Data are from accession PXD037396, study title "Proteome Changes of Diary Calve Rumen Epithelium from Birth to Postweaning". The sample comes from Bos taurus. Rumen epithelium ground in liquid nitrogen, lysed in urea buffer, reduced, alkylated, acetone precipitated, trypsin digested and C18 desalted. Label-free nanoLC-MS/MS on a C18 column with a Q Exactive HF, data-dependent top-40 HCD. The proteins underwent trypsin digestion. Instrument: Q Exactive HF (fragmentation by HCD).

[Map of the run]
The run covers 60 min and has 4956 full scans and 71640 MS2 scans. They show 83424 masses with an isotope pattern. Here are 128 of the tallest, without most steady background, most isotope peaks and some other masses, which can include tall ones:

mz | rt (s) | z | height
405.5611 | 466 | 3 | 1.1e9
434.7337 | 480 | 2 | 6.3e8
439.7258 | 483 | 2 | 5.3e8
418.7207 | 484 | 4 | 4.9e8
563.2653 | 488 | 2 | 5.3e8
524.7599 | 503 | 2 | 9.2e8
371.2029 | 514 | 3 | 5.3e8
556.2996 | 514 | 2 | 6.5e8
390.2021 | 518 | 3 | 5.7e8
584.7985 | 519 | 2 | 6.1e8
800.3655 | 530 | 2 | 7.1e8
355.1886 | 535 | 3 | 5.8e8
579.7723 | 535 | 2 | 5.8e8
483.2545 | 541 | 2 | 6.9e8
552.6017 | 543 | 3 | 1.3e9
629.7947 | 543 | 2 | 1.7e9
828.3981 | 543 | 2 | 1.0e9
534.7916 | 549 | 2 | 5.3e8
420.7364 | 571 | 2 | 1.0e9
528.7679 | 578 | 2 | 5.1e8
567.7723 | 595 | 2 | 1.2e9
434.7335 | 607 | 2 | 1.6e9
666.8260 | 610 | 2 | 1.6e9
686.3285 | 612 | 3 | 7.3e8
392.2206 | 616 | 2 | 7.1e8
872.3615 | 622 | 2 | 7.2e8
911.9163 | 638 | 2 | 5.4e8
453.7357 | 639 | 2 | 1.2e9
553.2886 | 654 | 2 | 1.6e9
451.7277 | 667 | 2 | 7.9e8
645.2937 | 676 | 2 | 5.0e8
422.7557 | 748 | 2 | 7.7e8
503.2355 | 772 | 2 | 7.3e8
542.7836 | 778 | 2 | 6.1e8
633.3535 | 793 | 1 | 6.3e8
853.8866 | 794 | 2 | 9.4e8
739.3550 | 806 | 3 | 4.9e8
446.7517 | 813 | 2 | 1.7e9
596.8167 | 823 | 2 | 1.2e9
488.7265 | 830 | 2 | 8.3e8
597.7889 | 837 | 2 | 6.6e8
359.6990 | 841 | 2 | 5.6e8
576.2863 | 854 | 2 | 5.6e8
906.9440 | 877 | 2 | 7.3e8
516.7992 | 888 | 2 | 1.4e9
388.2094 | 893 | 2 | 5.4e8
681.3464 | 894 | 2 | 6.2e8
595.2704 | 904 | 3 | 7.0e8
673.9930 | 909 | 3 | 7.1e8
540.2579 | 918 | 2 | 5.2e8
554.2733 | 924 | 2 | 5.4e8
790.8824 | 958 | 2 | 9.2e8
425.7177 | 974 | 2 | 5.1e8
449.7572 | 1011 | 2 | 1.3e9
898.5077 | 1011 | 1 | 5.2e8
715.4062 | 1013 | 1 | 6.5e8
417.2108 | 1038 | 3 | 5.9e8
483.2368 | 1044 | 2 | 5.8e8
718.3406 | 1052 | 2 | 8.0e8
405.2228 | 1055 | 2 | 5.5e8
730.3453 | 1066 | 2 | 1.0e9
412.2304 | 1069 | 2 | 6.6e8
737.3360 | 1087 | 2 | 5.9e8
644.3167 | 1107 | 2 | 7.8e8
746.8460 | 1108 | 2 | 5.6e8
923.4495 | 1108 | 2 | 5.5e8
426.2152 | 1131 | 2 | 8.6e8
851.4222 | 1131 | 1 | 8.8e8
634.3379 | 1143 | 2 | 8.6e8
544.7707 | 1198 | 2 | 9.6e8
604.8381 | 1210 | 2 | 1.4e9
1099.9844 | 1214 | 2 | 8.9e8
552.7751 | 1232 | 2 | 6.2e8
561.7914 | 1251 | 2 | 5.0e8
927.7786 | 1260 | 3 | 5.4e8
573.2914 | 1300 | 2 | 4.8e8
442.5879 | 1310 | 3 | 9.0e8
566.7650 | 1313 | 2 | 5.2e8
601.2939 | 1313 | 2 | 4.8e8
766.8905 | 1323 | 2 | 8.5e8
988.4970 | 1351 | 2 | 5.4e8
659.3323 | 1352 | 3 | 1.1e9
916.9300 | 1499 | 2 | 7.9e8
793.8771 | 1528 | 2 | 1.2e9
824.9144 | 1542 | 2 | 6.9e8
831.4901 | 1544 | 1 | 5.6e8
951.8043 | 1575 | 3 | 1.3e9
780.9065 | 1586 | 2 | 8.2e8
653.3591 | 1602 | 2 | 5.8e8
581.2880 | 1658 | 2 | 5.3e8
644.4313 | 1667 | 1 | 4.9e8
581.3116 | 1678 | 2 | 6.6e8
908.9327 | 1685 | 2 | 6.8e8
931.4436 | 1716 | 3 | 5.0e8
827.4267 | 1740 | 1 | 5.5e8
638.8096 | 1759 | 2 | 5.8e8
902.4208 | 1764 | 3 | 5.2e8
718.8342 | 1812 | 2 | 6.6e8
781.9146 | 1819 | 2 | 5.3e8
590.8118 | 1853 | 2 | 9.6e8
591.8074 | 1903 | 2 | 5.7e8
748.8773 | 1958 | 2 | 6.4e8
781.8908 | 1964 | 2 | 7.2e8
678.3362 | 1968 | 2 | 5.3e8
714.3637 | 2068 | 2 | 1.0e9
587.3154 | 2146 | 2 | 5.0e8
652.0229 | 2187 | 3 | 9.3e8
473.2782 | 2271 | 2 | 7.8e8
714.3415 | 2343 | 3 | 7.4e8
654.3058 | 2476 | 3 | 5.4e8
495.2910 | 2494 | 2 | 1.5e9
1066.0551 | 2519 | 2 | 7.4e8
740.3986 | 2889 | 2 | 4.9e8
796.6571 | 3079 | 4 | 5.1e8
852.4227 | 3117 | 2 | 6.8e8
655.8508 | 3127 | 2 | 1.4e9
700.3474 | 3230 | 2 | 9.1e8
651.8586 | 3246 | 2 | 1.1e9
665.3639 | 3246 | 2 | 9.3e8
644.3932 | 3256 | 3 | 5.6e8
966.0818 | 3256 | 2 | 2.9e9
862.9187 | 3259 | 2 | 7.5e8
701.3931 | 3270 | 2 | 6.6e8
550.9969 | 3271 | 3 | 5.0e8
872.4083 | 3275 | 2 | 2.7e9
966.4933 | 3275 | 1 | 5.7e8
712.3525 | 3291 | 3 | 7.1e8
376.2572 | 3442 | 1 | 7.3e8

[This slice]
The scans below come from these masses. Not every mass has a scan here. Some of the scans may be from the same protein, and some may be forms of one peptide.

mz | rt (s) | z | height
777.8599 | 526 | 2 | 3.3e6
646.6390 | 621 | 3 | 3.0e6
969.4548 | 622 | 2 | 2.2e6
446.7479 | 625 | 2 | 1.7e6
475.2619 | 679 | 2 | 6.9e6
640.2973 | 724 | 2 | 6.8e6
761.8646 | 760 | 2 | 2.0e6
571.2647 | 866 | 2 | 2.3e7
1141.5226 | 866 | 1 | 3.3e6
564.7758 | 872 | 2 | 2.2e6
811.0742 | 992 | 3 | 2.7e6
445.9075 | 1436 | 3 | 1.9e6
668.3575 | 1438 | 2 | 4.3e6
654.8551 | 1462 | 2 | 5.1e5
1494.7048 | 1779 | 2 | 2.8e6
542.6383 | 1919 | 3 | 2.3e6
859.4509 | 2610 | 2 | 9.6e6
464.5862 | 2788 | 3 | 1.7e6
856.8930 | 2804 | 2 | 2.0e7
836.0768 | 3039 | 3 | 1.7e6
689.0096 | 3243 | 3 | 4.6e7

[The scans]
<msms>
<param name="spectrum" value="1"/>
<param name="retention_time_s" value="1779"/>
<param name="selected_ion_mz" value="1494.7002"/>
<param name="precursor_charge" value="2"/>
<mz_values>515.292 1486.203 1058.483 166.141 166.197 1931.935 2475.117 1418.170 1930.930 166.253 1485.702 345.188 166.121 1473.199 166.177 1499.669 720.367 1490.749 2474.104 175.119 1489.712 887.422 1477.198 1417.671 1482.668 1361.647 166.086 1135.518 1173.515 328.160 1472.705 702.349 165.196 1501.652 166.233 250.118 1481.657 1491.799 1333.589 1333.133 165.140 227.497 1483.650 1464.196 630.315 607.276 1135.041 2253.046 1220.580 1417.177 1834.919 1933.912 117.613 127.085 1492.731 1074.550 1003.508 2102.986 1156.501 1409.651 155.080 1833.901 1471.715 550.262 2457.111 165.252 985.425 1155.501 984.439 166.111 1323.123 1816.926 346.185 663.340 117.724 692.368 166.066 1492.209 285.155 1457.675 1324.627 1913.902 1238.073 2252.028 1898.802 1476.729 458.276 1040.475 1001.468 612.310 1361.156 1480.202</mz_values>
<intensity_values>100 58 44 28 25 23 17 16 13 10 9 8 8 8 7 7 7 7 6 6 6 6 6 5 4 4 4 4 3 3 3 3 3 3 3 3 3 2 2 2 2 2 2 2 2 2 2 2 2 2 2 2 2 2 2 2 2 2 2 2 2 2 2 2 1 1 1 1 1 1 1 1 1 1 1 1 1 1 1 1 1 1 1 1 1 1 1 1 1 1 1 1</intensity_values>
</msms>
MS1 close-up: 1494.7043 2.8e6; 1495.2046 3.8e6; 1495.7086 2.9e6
Identified fragments: {"y1": 175.119, "y3": 345.188, "y4": 458.276, "y5": 515.292, "y6": 630.315, "y9": 887.422, "y10": 1001.468, "y11": 1058.483, "y12": 1173.515, "y15": 1499.669, "y24 2+": 1135.041, "y29 2+": 1361.156, "y30 2+": 1417.671, "b2": 155.080, "b6": 550.262, "b7": 607.276, "b8": 720.367, "b11": 1003.508, "b12": 1074.550, "b17": 1489.712, "b21": 1930.930, "b27": 2474.104, "y3-NH3": 328.160, "y6-H2O": 612.310, "y10-NH3": 984.439, "y11-H2O": 1040.475, "y12-H2O": 1155.501, "y12-NH3": 1156.501, "y15-H2O": 1481.657, "y15-NH3": 1482.668, "y24-NH3": 2252.028, "y31-NH3 2+": 1457.675, "b3-H2O": 250.118, "b8-H2O": 702.349, "b17-H2O": 1471.715, "b17-NH3": 1472.705, "b21-NH3": 1913.902, "b27-NH3": 2457.111, "a2": 127.085, "a8": 692.368, "precursor-H2O 2+": 1485.702, "precursor-NH3 2+": 1486.203, "b21 isotope": 1931.935, "y24-NH3 isotope": 2253.046, "b27 isotope": 2475.117}
Matches:
#1 GPP[Oxidation]GPQGLP[Oxidation]GLAGTAGEP[Oxidation]GRDGNP[Oxidation]GSDGLP[Oxidation]GR - 0.75
From: Collagen alpha-1(III) chain (COL3A1, P04258), if the peptide is right

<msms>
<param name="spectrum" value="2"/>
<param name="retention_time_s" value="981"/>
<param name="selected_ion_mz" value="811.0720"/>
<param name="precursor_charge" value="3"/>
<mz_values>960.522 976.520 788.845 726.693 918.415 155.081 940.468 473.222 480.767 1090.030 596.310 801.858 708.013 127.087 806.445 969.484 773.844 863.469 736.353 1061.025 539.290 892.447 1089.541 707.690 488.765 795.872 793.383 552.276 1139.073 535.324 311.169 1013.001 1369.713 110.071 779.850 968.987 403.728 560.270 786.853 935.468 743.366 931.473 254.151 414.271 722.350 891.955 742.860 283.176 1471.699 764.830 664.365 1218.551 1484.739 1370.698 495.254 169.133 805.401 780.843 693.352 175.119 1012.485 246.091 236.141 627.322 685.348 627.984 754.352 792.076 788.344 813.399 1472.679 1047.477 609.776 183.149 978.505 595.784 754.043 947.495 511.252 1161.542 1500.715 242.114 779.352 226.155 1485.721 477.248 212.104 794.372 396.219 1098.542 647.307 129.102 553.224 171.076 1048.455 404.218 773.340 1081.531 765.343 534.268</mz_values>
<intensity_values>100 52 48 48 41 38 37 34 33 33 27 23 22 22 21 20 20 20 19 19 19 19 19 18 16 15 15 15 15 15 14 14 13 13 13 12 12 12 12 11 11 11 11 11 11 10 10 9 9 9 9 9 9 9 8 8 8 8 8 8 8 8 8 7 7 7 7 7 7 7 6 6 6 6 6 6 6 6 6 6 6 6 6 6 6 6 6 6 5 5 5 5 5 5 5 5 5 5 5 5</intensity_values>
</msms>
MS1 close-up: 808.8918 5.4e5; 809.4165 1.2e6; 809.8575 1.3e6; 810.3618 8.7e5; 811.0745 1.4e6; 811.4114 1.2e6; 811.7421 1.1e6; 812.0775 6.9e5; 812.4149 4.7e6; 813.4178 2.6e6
Identified fragments: {"y1": 175.119, "y5": 539.290, "y6": 596.310, "y8": 806.445, "y8 2+": 403.728, "y9": 863.469, "y10": 960.522, "y10 2+": 480.767, "y15": 1369.713, "y15 2+": 685.348, "y16": 1484.739, "y16 2+": 742.860, "y19 2+": 891.955, "y20 2+": 940.468, "y21 2+": 968.987, "y22 2+": 1012.485, "y23 2+": 1061.025, "y24 2+": 1089.541, "y24 3+": 726.693, "y25 2+": 1139.073, "b2": 155.081, "b3": 254.151, "b4": 311.169, "b6": 495.254, "b7": 552.276, "b11": 947.495, "b13 2+": 560.270, "b14 2+": 595.784, "b17": 1471.699, "b17 2+": 736.353, "b19 2+": 813.399, "y20-H2O 2+": 931.473, "b3-H2O": 236.141, "b6-H2O": 477.248, "b7-H2O": 534.268, "a2": 127.087, "a3": 226.155, "a4": 283.176, "precursor-NH3 3+": 805.401, "int. P[Oxidation]G": 171.076, "int. GPS": 242.114, "int. PP[Oxidation]GKD": 511.252, "immonium H": 110.071, "y16 2+ isotope": 743.366, "y21 2+ isotope": 969.484}
Matches:
#1 GPVGPSGPP[Oxidation]GKDGASGHPGPIGPP[Oxidation]GPR - 0.65
From: Collagen alpha-1(III) chain (COL3A1, P04258), if the peptide is right

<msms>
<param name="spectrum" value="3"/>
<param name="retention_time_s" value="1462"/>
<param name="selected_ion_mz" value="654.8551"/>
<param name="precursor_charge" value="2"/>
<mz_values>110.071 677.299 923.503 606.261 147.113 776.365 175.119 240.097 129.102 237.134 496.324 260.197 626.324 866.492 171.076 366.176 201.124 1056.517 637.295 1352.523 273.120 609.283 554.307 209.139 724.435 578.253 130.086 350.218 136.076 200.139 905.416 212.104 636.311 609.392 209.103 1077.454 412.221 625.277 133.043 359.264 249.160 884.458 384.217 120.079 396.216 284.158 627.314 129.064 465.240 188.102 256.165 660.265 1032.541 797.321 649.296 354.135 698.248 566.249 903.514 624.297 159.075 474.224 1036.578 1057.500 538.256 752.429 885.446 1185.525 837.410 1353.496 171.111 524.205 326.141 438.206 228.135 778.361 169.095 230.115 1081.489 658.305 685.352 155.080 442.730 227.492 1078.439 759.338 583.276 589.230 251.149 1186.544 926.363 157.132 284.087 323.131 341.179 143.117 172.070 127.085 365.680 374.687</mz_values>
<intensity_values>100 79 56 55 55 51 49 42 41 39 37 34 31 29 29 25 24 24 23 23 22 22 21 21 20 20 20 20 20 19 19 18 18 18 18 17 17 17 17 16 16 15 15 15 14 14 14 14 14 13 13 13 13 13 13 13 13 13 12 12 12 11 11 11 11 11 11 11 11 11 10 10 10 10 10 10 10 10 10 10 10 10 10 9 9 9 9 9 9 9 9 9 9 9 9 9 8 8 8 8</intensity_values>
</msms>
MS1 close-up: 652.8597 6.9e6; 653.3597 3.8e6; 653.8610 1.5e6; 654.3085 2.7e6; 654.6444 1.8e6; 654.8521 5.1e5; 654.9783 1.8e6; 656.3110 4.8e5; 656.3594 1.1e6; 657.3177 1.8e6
Identified fragments: {"y1": 175.119, "y4": 554.307, "y6": 752.429, "y7": 866.492, "y8": 923.503, "y9": 1036.578, "b2": 159.075, "b3": 273.120, "immonium H": 110.071}
Matches:
#1 TGNLGNVVHIER - 0.99
From: Ribosomal protein eL22-like (RPL22L1, A4FUH0)

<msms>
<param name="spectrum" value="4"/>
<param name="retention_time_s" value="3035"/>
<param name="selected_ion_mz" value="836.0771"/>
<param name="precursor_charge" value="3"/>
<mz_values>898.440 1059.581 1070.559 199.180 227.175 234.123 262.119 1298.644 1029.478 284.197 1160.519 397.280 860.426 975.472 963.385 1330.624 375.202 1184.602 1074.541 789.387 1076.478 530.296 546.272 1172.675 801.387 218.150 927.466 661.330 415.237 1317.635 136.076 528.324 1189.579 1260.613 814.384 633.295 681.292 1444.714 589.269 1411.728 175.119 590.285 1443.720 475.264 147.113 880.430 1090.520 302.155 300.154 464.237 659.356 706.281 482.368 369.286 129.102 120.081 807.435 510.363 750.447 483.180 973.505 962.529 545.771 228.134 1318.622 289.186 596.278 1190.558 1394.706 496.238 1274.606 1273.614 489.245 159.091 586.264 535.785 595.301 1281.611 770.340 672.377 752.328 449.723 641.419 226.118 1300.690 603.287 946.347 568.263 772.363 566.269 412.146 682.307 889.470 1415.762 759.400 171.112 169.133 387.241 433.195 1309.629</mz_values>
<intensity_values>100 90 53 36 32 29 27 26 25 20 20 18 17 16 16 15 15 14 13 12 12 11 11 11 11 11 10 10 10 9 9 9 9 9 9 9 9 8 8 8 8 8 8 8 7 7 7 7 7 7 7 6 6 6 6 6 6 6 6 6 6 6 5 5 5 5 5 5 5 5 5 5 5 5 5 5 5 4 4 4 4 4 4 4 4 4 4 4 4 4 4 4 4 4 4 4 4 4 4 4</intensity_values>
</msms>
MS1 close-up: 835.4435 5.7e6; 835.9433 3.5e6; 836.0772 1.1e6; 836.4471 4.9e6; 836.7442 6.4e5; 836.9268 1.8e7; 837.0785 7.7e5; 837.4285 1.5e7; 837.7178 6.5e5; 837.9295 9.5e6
Identified fragments: {"y1": 175.119, "y4": 546.272, "y5": 706.281, "y7": 963.385, "y8": 1076.478, "y10": 1317.635, "b5": 589.269, "b7": 814.384, "b8": 927.466, "b8 2+": 464.237, "b9": 1090.520, "b9 2+": 545.771, "b10": 1189.579, "b10 2+": 595.301, "b11 2+": 659.356, "b11-NH3": 1300.690, "immonium Y": 136.076}
Matches:
#1 GYRPDPQIYVKLIQEC[Carbamidomethyl]ENQR - 0.90
From: 2'-5' oligoadenylate synthase (OAS1X, F1N009)
Probable co-eluting peptide: NFINNPLAQADWAAK (2+, m/z 836.93): y1 147.113, y2 218.150, b2 262.119, y3 289.186, b3 375.202, y4 475.264, b4 489.245, b5 603.287, y6 661.330, y7 789.387, y8 860.426, y9 973.505, y10 1070.559, y11 1184.602, y12 1298.644, y13 1411.728

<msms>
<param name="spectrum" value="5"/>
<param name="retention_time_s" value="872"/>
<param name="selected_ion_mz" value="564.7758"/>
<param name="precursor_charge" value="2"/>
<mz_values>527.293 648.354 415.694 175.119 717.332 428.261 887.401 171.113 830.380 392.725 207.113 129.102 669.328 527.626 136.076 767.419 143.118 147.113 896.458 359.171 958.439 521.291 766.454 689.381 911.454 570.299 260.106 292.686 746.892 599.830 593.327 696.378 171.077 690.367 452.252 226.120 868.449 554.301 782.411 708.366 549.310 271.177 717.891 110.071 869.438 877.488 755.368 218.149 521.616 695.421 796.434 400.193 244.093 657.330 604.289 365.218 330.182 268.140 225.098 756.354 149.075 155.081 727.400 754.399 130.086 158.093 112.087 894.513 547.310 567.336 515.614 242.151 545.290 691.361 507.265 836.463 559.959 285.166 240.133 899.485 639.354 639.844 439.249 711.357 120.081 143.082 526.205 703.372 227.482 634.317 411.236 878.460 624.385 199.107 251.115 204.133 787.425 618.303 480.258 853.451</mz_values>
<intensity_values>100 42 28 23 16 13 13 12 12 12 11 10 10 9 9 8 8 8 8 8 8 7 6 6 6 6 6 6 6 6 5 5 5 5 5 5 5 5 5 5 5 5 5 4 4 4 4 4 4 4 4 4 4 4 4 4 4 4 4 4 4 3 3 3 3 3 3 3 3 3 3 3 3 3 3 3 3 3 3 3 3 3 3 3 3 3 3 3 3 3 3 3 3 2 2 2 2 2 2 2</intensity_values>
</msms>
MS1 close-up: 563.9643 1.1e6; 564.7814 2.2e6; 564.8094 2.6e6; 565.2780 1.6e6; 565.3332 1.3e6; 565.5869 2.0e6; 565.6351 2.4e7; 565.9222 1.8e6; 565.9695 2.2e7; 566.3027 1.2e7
Identified fragments: {"y1": 175.119, "y6": 604.289, "y7": 717.332, "y7 2+": 359.171, "y8": 830.380, "y8 2+": 415.694, "y9": 887.401, "y10": 958.439, "b2": 171.113, "b3": 242.151, "y1-NH3": 158.093, "y3-H2O": 285.166, "a2": 143.118, "immonium R-NH3": 112.087}
Matches:
#1 GLAGP[Oxidation]P[Oxidation]GMP[Oxidation]GAR - 0.60
#2 GLAGP[Oxidation]P[Oxidation]GM[Oxidation]PGAR - 0.10
The fragments leave the site open.
From: Collagen alpha-1(III) chain (COL3A1, P04258), if the peptide is right

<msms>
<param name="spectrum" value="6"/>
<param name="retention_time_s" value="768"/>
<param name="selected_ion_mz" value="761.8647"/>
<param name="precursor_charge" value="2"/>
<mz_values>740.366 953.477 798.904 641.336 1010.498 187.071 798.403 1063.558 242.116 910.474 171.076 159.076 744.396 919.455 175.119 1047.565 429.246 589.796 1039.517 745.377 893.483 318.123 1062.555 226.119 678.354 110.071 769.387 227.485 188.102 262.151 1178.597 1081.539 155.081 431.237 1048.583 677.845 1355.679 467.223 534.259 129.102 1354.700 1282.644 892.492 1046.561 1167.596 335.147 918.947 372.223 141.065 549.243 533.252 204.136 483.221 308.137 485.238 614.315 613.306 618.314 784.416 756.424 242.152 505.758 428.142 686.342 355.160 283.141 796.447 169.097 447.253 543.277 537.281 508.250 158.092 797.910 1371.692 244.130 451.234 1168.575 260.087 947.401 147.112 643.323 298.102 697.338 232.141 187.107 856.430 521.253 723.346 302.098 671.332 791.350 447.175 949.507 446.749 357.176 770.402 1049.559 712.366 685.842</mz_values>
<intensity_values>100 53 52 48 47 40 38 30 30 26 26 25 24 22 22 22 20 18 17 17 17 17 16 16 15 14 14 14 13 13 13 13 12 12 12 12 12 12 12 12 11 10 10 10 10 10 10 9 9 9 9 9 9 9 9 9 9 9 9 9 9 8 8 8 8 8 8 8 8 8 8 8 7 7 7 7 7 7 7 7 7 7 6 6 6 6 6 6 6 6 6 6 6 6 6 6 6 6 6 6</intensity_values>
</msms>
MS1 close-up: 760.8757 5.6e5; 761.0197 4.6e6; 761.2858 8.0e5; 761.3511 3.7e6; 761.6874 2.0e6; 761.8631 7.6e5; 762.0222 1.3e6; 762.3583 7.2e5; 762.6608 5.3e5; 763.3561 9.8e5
Identified fragments: {"y1": 175.119, "y2": 262.151, "y7": 641.336, "y8": 712.366, "y9": 769.387, "y10": 856.430, "y11": 953.477, "y12": 1010.498, "y12 2+": 505.758, "y13": 1081.539, "y14": 1178.597, "y14 2+": 589.796, "y15 2+": 618.314, "b2": 187.071, "y1-NH3": 158.092, "a2": 159.076, "int. GPA": 226.119, "int. GPS": 242.116, "int. GPAG": 283.141, "int. PAGPSG": 467.223}
Matches:
#1 GETGPAGPSGAPGPAGSR - 0.99
From: Collagen alpha-1(III) chain (COL3A1, P04258)

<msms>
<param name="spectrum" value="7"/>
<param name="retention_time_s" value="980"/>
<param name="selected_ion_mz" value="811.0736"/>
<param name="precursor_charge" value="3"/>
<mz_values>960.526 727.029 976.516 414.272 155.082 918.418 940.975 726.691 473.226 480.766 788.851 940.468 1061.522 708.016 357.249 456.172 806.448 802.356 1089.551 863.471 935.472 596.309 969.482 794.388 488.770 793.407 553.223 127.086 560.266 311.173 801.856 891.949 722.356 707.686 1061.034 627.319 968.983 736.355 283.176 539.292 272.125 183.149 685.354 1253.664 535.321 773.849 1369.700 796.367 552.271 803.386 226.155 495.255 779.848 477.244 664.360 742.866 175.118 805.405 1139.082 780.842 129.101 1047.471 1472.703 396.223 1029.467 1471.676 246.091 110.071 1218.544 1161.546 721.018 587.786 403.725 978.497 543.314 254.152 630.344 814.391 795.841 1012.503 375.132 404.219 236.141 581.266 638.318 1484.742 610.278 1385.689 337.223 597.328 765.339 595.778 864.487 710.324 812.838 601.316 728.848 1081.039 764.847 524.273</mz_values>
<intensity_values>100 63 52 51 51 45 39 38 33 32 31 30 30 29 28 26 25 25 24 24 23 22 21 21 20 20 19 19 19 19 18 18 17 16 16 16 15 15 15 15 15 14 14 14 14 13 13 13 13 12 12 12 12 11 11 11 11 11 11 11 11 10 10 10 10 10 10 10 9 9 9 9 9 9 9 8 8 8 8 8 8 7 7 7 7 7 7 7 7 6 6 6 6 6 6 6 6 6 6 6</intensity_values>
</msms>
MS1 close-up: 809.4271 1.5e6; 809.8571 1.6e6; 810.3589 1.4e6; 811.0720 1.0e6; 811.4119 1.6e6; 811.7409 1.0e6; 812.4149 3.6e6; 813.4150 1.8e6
Identified fragments: {"y1": 175.118, "y5": 539.292, "y6": 596.309, "y8": 806.448, "y8 2+": 403.725, "y9": 863.471, "y10": 960.526, "y10 2+": 480.766, "y15": 1369.700, "y15 2+": 685.354, "y16": 1484.742, "y16 2+": 742.866, "y19 2+": 891.949, "y20 2+": 940.468, "y21 2+": 968.983, "y22 2+": 1012.503, "y23 2+": 1061.034, "y24 2+": 1089.551, "y24 3+": 726.691, "y25 2+": 1139.082, "b2": 155.082, "b3": 254.152, "b4": 311.173, "b6": 495.255, "b7": 552.271, "b13 2+": 560.266, "b17": 1471.676, "b17 2+": 736.355, "y24-NH3 2+": 1081.039, "b3-H2O": 236.141, "b6-H2O": 477.244, "a2": 127.086, "a3": 226.155, "a4": 283.176, "precursor-NH3 3+": 805.405, "int. PP[Oxidation]GK": 396.223, "immonium H": 110.071, "y24 3+ isotope": 727.029, "y20 2+ isotope": 940.975, "y21 2+ isotope": 969.482}
Matches:
#1 GPVGPSGPP[Oxidation]GKDGASGHPGPIGPP[Oxidation]GPR - 0.65
From: Collagen alpha-1(III) chain (COL3A1, P04258), if the peptide is right

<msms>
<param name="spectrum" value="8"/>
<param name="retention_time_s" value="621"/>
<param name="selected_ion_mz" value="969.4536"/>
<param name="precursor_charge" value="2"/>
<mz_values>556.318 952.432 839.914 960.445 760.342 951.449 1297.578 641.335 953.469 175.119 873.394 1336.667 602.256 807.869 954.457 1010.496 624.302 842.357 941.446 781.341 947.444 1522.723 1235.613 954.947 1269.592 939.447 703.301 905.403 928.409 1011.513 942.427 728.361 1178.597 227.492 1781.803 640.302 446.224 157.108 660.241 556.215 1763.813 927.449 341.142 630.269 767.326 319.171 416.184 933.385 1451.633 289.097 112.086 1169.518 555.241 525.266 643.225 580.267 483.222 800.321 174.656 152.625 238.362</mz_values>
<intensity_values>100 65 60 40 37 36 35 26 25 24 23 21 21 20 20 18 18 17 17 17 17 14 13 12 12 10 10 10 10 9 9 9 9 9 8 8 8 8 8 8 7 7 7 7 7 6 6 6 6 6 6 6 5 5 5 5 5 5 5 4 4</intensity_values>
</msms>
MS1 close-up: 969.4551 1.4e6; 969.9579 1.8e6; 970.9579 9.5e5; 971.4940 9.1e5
Relative to scan 6, this peptide measures about 415.18 Da heavier. Shared peaks include scan 6's y1, y7, y11, y12 and y14. Shifted by that mass: that scan's b2 to 602.256 (b6 here).
Identified fragments: {"y1": 175.119, "y3": 319.171, "y7": 641.335, "y11": 953.469, "y12": 1010.496, "y14": 1178.597, "y15": 1235.613, "y16": 1336.667, "y18": 1522.723, "y19 2+": 839.914, "b4": 416.184, "b6": 602.256, "b7": 703.301, "b10": 928.409, "b13": 1169.518, "b15": 1297.578, "b17": 1451.633, "b21": 1763.813, "y1-H2O": 157.108, "y7-NH3": 624.302, "b21-H2O 2+": 873.394, "precursor-H2O 2+": 960.445, "immonium R-NH3": 112.086}
Matches:
#1 SGDRGETGPAGPSGAPGPAGSR - 0.99
From: Collagen alpha-1(III) chain (COL3A1, P04258)

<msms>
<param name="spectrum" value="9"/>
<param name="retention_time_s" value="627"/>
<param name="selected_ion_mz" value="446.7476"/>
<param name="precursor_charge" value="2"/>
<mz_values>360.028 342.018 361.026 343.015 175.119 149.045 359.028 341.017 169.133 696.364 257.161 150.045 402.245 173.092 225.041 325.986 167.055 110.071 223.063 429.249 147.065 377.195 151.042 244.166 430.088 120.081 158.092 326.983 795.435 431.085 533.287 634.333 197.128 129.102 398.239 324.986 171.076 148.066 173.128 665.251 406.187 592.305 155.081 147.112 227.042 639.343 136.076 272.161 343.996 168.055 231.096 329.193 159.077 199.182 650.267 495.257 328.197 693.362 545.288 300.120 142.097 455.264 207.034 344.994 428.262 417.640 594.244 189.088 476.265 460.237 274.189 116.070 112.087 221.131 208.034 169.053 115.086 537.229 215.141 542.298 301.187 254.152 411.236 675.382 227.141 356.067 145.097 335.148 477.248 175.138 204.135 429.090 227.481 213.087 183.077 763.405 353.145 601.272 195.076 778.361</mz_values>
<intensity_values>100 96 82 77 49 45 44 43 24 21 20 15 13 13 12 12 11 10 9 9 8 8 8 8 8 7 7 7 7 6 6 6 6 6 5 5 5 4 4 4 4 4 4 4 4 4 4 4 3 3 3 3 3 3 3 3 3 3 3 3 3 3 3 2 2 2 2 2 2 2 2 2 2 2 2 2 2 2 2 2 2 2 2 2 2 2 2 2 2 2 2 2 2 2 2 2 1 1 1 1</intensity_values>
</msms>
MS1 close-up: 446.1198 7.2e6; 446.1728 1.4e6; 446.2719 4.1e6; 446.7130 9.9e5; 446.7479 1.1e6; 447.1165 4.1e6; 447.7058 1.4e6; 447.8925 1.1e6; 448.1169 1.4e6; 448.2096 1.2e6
Identified fragments: {"y1": 147.112, "y2": 204.135, "y3": 301.187, "y4": 398.239, "y5": 455.264, "y6": 542.298, "y7": 639.343, "y8": 696.364, "y9": 795.435, "b2": 197.128, "b3": 254.152, "b6": 495.257, "b7": 592.305, "y1-H2O": 129.102, "b6-H2O": 477.248, "a2": 169.133}
Matches:
#1 PVGPSGPPGK - 0.90
From: Collagen alpha-1(III) chain (COL3A1, P04258)

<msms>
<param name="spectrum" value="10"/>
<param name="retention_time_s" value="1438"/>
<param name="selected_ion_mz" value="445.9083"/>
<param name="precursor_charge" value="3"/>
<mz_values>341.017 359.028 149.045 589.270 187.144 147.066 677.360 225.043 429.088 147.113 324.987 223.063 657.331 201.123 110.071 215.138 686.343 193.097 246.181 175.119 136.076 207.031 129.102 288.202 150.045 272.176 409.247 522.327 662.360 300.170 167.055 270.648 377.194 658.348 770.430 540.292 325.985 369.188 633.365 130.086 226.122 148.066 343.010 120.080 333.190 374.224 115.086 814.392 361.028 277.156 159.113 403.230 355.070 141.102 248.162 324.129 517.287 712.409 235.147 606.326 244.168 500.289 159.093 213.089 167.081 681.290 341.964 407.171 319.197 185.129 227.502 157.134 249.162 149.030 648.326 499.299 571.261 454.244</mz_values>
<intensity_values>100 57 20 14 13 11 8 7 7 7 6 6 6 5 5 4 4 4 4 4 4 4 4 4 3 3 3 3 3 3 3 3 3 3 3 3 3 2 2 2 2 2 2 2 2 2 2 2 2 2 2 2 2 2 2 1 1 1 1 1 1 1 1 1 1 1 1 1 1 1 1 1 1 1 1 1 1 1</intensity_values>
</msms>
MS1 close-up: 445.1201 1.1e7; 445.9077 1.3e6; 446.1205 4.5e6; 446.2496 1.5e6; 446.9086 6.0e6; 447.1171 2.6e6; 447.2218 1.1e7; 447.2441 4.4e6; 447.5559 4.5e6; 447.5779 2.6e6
Identified fragments: {"y1": 147.113, "y2": 246.181, "y3": 409.247, "y4": 522.327, "y6 2+": 374.224, "b3": 377.194, "b5": 589.270, "b7": 814.392, "y1-H2O": 129.102, "y1-NH3": 130.086, "y5-NH3": 633.365, "b5-H2O": 571.261, "a2": 193.097, "immonium Y": 136.076}
Matches:
#1 GYRPDPQIYVK - 0.90
From: 2'-5' oligoadenylate synthase (OAS1X, F1N009)

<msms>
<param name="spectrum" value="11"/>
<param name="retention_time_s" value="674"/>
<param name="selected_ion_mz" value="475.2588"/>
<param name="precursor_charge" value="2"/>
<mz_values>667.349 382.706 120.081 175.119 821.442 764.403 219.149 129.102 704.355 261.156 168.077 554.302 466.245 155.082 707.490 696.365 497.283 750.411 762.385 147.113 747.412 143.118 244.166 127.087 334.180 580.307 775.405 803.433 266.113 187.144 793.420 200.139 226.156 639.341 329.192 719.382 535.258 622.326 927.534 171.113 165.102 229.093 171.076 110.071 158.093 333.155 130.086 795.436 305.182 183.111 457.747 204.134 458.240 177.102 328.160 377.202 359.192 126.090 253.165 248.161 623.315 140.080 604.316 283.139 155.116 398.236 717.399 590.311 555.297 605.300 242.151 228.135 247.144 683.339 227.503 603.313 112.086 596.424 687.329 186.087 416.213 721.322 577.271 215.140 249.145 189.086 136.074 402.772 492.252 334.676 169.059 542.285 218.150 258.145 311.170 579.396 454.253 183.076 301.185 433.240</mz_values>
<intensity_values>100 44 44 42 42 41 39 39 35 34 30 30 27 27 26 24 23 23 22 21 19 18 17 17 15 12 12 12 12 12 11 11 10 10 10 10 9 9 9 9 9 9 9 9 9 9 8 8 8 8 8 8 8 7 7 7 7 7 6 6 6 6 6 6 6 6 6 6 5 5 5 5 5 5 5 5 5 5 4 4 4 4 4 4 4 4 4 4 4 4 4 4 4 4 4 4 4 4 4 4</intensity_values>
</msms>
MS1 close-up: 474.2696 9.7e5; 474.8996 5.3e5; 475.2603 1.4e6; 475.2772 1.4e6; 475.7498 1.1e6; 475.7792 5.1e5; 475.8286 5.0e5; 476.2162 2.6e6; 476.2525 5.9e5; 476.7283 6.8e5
Compared with scan 9, the neutral mass is about 57.02 Da heavier. Recurring here: scan 9's y1, y2, y3, y4, y6, y7, y8 and y9. Shifted by that mass: that scan's b3 to 311.170 (b4 here).
Identified fragments: {"y1": 147.113, "y2": 204.134, "y3": 301.185, "y4": 398.236, "y5 2+": 228.135, "y6": 542.285, "y7": 639.341, "y8": 696.365, "y9": 795.436, "b2": 155.082, "b4": 311.170, "y1-H2O": 129.102, "y1-NH3": 130.086, "y7-NH3": 622.326, "a2": 127.087, "a3": 226.156, "precursor-H2O 2+": 466.245}
Matches:
#1 GPVGPSGPPGK - 0.90
From: Collagen alpha-1(III) chain (COL3A1, P04258)
Probable co-eluting peptide: KAGIFQSAK (2+, m/z 475.28): b2 200.139, y2 218.150, y3 305.182, y4 433.240, y5 580.307, y7 750.411, b8 803.433

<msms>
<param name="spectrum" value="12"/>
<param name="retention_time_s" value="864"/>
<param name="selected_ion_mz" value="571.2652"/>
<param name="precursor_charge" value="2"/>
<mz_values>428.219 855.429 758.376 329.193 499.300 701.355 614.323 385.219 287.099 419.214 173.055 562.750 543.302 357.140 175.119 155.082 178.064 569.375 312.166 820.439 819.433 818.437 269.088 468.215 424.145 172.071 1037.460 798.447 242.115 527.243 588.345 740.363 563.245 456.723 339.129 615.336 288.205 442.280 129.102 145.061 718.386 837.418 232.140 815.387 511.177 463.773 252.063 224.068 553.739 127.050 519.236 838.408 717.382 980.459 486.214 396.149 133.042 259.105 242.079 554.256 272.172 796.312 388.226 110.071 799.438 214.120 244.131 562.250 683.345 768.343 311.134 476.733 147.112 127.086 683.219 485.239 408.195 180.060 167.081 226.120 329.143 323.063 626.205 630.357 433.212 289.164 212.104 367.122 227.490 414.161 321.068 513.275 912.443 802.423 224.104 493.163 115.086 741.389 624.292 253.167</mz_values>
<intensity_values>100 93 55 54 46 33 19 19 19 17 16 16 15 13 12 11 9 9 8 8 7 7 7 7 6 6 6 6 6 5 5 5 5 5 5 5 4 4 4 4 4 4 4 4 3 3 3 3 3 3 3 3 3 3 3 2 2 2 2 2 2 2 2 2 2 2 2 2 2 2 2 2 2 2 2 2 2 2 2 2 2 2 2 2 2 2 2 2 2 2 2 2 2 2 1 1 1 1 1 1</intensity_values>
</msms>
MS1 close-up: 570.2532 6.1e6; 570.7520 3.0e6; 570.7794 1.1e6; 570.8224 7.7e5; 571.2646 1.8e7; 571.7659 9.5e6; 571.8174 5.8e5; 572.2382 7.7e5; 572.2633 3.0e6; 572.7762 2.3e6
Identified fragments: {"y1": 175.119, "y2": 232.140, "y3": 329.193, "y4": 442.280, "y5": 499.300, "y6": 614.323, "y7": 701.355, "y8": 758.376, "y9": 855.429, "y9 2+": 428.219, "y10 2+": 485.239, "b2": 173.055, "b3": 287.099, "y3-NH3": 312.166, "y7-H2O": 683.345, "y8-H2O": 740.363, "y9-H2O": 837.418, "y9-NH3": 838.408, "y9-H2O 2+": 419.214, "b3-H2O": 269.088, "b4-NH3": 367.122, "b5-NH3": 424.145, "b6-NH3": 511.177, "b7-NH3": 626.205, "b8-NH3": 683.219, "b9-NH3": 796.312, "a2": 145.061, "a3": 259.105, "precursor-NH3 2+": 562.750, "int. PG-CO": 127.086, "int. PG": 155.082, "int. GN": 172.071, "int. NP": 212.104, "int. PGS-H2O": 224.104, "int. PGS": 242.115, "int. PGSD": 357.140, "int. PGSDG": 414.161, "int. PGSDGL": 527.243}
Matches:
#1 DGNPGSDGLPGR - 0.99
From: Collagen alpha-1(III) chain (COL3A1, P04258)

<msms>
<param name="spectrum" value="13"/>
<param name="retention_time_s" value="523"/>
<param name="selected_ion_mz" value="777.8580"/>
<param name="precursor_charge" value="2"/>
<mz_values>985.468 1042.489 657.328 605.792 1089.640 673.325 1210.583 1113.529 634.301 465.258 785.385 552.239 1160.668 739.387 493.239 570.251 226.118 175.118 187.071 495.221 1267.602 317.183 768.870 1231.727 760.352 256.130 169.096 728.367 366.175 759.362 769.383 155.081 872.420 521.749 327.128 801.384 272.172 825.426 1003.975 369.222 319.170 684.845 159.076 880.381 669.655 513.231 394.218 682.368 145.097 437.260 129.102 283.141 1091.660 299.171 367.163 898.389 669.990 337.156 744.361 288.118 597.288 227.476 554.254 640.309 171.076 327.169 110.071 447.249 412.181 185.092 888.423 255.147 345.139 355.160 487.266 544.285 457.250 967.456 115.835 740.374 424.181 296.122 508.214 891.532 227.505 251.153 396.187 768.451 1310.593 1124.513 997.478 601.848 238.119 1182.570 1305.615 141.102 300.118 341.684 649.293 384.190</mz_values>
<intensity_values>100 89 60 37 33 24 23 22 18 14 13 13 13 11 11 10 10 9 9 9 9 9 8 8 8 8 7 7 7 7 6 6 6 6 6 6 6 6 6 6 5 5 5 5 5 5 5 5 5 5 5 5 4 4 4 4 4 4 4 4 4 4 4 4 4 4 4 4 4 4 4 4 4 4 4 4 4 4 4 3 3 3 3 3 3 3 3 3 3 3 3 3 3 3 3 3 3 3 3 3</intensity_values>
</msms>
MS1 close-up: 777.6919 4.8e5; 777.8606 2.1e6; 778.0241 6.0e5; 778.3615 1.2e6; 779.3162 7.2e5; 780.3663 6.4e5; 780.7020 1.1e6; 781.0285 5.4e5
Against scan 6, this peptide measures about 31.99 Da heavier. Recurring here: scan 6's b2 and y1. Moved by the same mass, divided by the ion's charge: scan 6's y11 to 985.468, y12 to 1042.489, y12 2+ to 521.749, y13 to 1113.529, y14 to 1210.583.
Identified fragments: {"y1": 175.118, "y3": 319.170, "y5": 487.266, "y6": 544.285, "y7": 657.328, "y8": 728.367, "y9": 785.385, "y10": 872.420, "y11": 985.468, "y11 2+": 493.239, "y12": 1042.489, "y12 2+": 521.749, "y13": 1113.529, "y14": 1210.583, "y14 2+": 605.792, "y15": 1267.602, "y15 2+": 634.301, "b2": 187.071, "b3": 288.118, "b4": 345.139, "b6": 513.231, "b7": 570.251, "b11": 898.389, "y7-NH3": 640.309, "y9-H2O 2+": 384.190, "y11-H2O": 967.456, "y14-NH3 2+": 597.288, "b4-H2O": 327.128, "b5-H2O": 424.181, "b6-H2O": 495.221, "b7-H2O": 552.239, "b11-H2O": 880.381, "a2": 159.076, "int. PA-CO": 141.102, "int. GP": 155.081, "int. PA": 169.096, "int. GP[Oxidation]": 171.076, "int. AP[Oxidation]": 185.092, "int. GPA": 226.118, "int. TGP-H2O": 238.119, "int. TGP": 256.130, "int. GPAG": 283.141, "int. P[Oxidation]GPAG": 396.187}
Matches:
#1 GETGPAGP[Oxidation]SGAP[Oxidation]GPAGSR - 0.75
From: Collagen alpha-1(III) chain (COL3A1, P04258), if the peptide is right

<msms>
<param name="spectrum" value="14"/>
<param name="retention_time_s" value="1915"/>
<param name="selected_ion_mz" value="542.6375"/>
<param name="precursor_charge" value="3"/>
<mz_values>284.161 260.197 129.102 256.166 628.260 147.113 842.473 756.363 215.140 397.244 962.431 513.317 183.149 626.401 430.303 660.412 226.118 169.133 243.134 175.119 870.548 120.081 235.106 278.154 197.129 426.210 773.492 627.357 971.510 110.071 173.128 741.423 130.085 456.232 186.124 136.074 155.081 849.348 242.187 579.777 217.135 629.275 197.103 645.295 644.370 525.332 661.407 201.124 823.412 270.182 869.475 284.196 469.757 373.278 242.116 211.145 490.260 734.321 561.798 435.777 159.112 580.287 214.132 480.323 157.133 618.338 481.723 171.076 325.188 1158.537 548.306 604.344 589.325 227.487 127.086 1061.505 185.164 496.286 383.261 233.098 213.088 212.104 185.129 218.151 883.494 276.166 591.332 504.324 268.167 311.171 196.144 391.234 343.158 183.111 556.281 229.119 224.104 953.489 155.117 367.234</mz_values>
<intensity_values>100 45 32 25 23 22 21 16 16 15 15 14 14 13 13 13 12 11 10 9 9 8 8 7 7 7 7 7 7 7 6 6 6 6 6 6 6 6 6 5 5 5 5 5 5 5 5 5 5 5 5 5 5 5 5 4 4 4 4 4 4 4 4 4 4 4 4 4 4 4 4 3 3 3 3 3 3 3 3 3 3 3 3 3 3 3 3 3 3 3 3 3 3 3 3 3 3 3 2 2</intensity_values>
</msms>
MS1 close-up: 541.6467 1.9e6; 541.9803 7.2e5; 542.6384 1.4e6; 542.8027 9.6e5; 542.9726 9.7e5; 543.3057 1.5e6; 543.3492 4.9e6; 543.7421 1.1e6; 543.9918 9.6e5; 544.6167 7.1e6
Identified fragments: {"y1": 147.113, "y2": 278.154, "y3": 391.234, "y4": 504.324, "y6": 660.412, "y7": 773.492, "y8": 870.548, "y8 2+": 435.777, "b2": 214.132, "b4": 426.210, "b6": 628.260, "b7": 756.363, "b11 2+": 561.798, "b12 2+": 618.338, "y1-H2O": 129.102, "y1-NH3": 130.085, "b2-NH3": 197.103}
Matches:
#1 GRPDSDKPIGVLLMK - 0.99
From: Tight junction protein 2 (TJP2, A0A3Q1NJS7)
Probable co-eluting peptide: GPSLNPVLDYDHGSR (3+, m/z 542.93): b2 155.081, y1 175.119, b3 242.116, y4 456.232, y6 734.321, y7 849.348, y8 962.431, y9 1061.505

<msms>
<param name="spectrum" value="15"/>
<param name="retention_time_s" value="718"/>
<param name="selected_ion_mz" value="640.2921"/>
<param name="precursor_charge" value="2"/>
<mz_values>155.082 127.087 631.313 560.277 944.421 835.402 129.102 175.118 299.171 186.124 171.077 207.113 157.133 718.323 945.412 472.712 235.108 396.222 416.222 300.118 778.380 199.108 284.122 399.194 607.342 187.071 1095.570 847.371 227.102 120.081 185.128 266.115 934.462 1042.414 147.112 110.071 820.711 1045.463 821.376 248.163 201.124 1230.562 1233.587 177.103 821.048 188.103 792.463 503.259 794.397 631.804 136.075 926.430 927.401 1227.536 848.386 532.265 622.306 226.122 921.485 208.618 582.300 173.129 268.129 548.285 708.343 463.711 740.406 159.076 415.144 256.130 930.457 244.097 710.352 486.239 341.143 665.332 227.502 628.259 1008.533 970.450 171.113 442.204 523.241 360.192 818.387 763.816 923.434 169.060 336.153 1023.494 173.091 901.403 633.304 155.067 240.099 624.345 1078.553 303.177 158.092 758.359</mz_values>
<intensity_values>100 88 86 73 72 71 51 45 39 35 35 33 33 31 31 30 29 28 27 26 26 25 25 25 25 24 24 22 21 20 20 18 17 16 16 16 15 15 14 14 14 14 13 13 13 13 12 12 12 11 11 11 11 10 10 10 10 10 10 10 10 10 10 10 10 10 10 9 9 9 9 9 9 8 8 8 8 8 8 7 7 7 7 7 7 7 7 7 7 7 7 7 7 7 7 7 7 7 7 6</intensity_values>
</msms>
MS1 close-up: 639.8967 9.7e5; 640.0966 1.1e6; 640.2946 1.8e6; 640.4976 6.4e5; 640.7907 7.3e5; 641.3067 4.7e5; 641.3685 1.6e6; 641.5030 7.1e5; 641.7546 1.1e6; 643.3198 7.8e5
Identified fragments: {"y1": 175.118, "y4": 532.265, "y6": 718.323, "y7": 847.371, "y8": 944.421, "y8 2+": 472.712, "y9": 1045.463, "y9 2+": 523.241, "b2": 235.108, "b3": 336.153, "y1-NH3": 158.092, "y8-NH3": 927.401, "y8-H2O 2+": 463.711, "a2": 207.113, "immonium H": 110.071, "immonium Y": 136.075}
Matches:
#1 AYTPEGEYGHR - 0.99
From: Tight junction protein 2 (TJP2, A0A3Q1NJS7)
Probable co-eluting peptide: ALSSEGKPYVTK (2+, m/z 640.35): y1 147.112, b2 185.128, y5 607.342, y7 792.463, y9 1008.533, y10 1095.570

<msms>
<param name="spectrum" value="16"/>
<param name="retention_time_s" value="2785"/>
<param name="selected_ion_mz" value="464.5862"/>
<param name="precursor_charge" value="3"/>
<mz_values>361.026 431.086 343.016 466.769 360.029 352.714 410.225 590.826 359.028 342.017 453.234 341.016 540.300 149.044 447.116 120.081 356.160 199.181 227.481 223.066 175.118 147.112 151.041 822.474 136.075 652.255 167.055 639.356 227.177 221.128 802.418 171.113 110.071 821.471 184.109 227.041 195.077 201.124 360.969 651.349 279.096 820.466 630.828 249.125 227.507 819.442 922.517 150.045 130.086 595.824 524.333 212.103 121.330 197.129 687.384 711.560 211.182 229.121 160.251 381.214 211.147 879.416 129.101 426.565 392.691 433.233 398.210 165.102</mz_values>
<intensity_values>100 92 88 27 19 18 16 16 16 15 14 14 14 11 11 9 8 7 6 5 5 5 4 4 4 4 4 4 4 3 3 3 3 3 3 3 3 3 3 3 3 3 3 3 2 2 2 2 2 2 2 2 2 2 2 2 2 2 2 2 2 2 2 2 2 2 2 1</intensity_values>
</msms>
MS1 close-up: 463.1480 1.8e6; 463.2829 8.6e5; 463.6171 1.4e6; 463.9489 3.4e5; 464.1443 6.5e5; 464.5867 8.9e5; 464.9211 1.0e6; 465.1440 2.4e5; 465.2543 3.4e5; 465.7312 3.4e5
Identified fragments: {"y1": 175.118, "y5 2+": 352.714, "y6": 819.442, "y6 2+": 410.225, "y7 2+": 466.769, "y8 2+": 540.300, "y9 2+": 590.826, "y10 2+": 639.356, "b2": 212.103, "y4-NH3": 524.333, "y5-NH3": 687.384, "y6-NH3": 802.418, "b2-NH3": 195.077, "a2": 184.109, "immonium F": 120.081, "immonium Y": 136.075}
Matches:
#1 NPTFLDYIRPR - 0.99
From: O-acyltransferase (SOAT1, F6QEN6)

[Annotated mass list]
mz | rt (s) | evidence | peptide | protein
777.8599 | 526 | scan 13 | GETGPAGP[Oxidation]SGAP[Oxidation]GPAGSR (uncertain) | COL3A1, if the peptide is right
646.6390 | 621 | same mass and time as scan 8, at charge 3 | SGDRGETGPAGPSGAPGPAGSR | COL3A1
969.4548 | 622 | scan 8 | SGDRGETGPAGPSGAPGPAGSR | COL3A1
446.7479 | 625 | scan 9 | PVGPSGPPGK | COL3A1
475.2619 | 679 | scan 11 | GPVGPSGPPGK | COL3A1
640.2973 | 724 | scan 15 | AYTPEGEYGHR | TJP2
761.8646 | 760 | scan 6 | GETGPAGPSGAPGPAGSR | COL3A1
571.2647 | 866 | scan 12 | DGNPGSDGLPGR | COL3A1
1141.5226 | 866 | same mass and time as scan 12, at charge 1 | DGNPGSDGLPGR | COL3A1
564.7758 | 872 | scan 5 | GLAGP[Oxidation]P[Oxidation]GMP[Oxidation]GAR (uncertain) | COL3A1, if the peptide is right
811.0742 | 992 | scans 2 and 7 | GPVGPSGPP[Oxidation]GKDGASGHPGPIGPP[Oxidation]GPR (uncertain) | COL3A1, if the peptide is right
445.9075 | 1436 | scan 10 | GYRPDPQIYVK | OAS1X
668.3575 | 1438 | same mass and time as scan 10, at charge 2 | GYRPDPQIYVK | OAS1X
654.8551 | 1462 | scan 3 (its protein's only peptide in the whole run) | TGNLGNVVHIER | RPL22L1 (rests on one peptide)
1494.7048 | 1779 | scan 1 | GPP[Oxidation]GPQGLP[Oxidation]GLAGTAGEP[Oxidation]GRDGNP[Oxidation]GSDGLP[Oxidation]GR (uncertain) | COL3A1, if the peptide is right
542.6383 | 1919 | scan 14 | GRPDSDKPIGVLLMK | TJP2
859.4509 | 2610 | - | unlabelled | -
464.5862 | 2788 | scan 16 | NPTFLDYIRPR | SOAT1
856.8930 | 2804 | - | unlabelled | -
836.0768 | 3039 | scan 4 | GYRPDPQIYVKLIQEC[Carbamidomethyl]ENQR | OAS1X
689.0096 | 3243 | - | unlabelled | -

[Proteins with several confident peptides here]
- Scans 4 and 10: 2 peptides of 2'-5' oligoadenylate synthase (OAS1X, F1N009). These scans cover residues 160-179 of its 383 residues.
- Scans 6, 8, 9, 11 and 12: 5 peptides of Collagen alpha-1(III) chain (COL3A1, P04258). These scans cover residues 857-868, 905-926 and 984-994 of its 1049 residues. Scans 1, 2, 5, 7 and 13 may belong here too.
- Scans 14 and 15: 2 peptides of Tight junction protein 2 (TJP2, A0A3Q1NJS7). These scans cover residues 243-253 and 282-296 of its 1174 residues.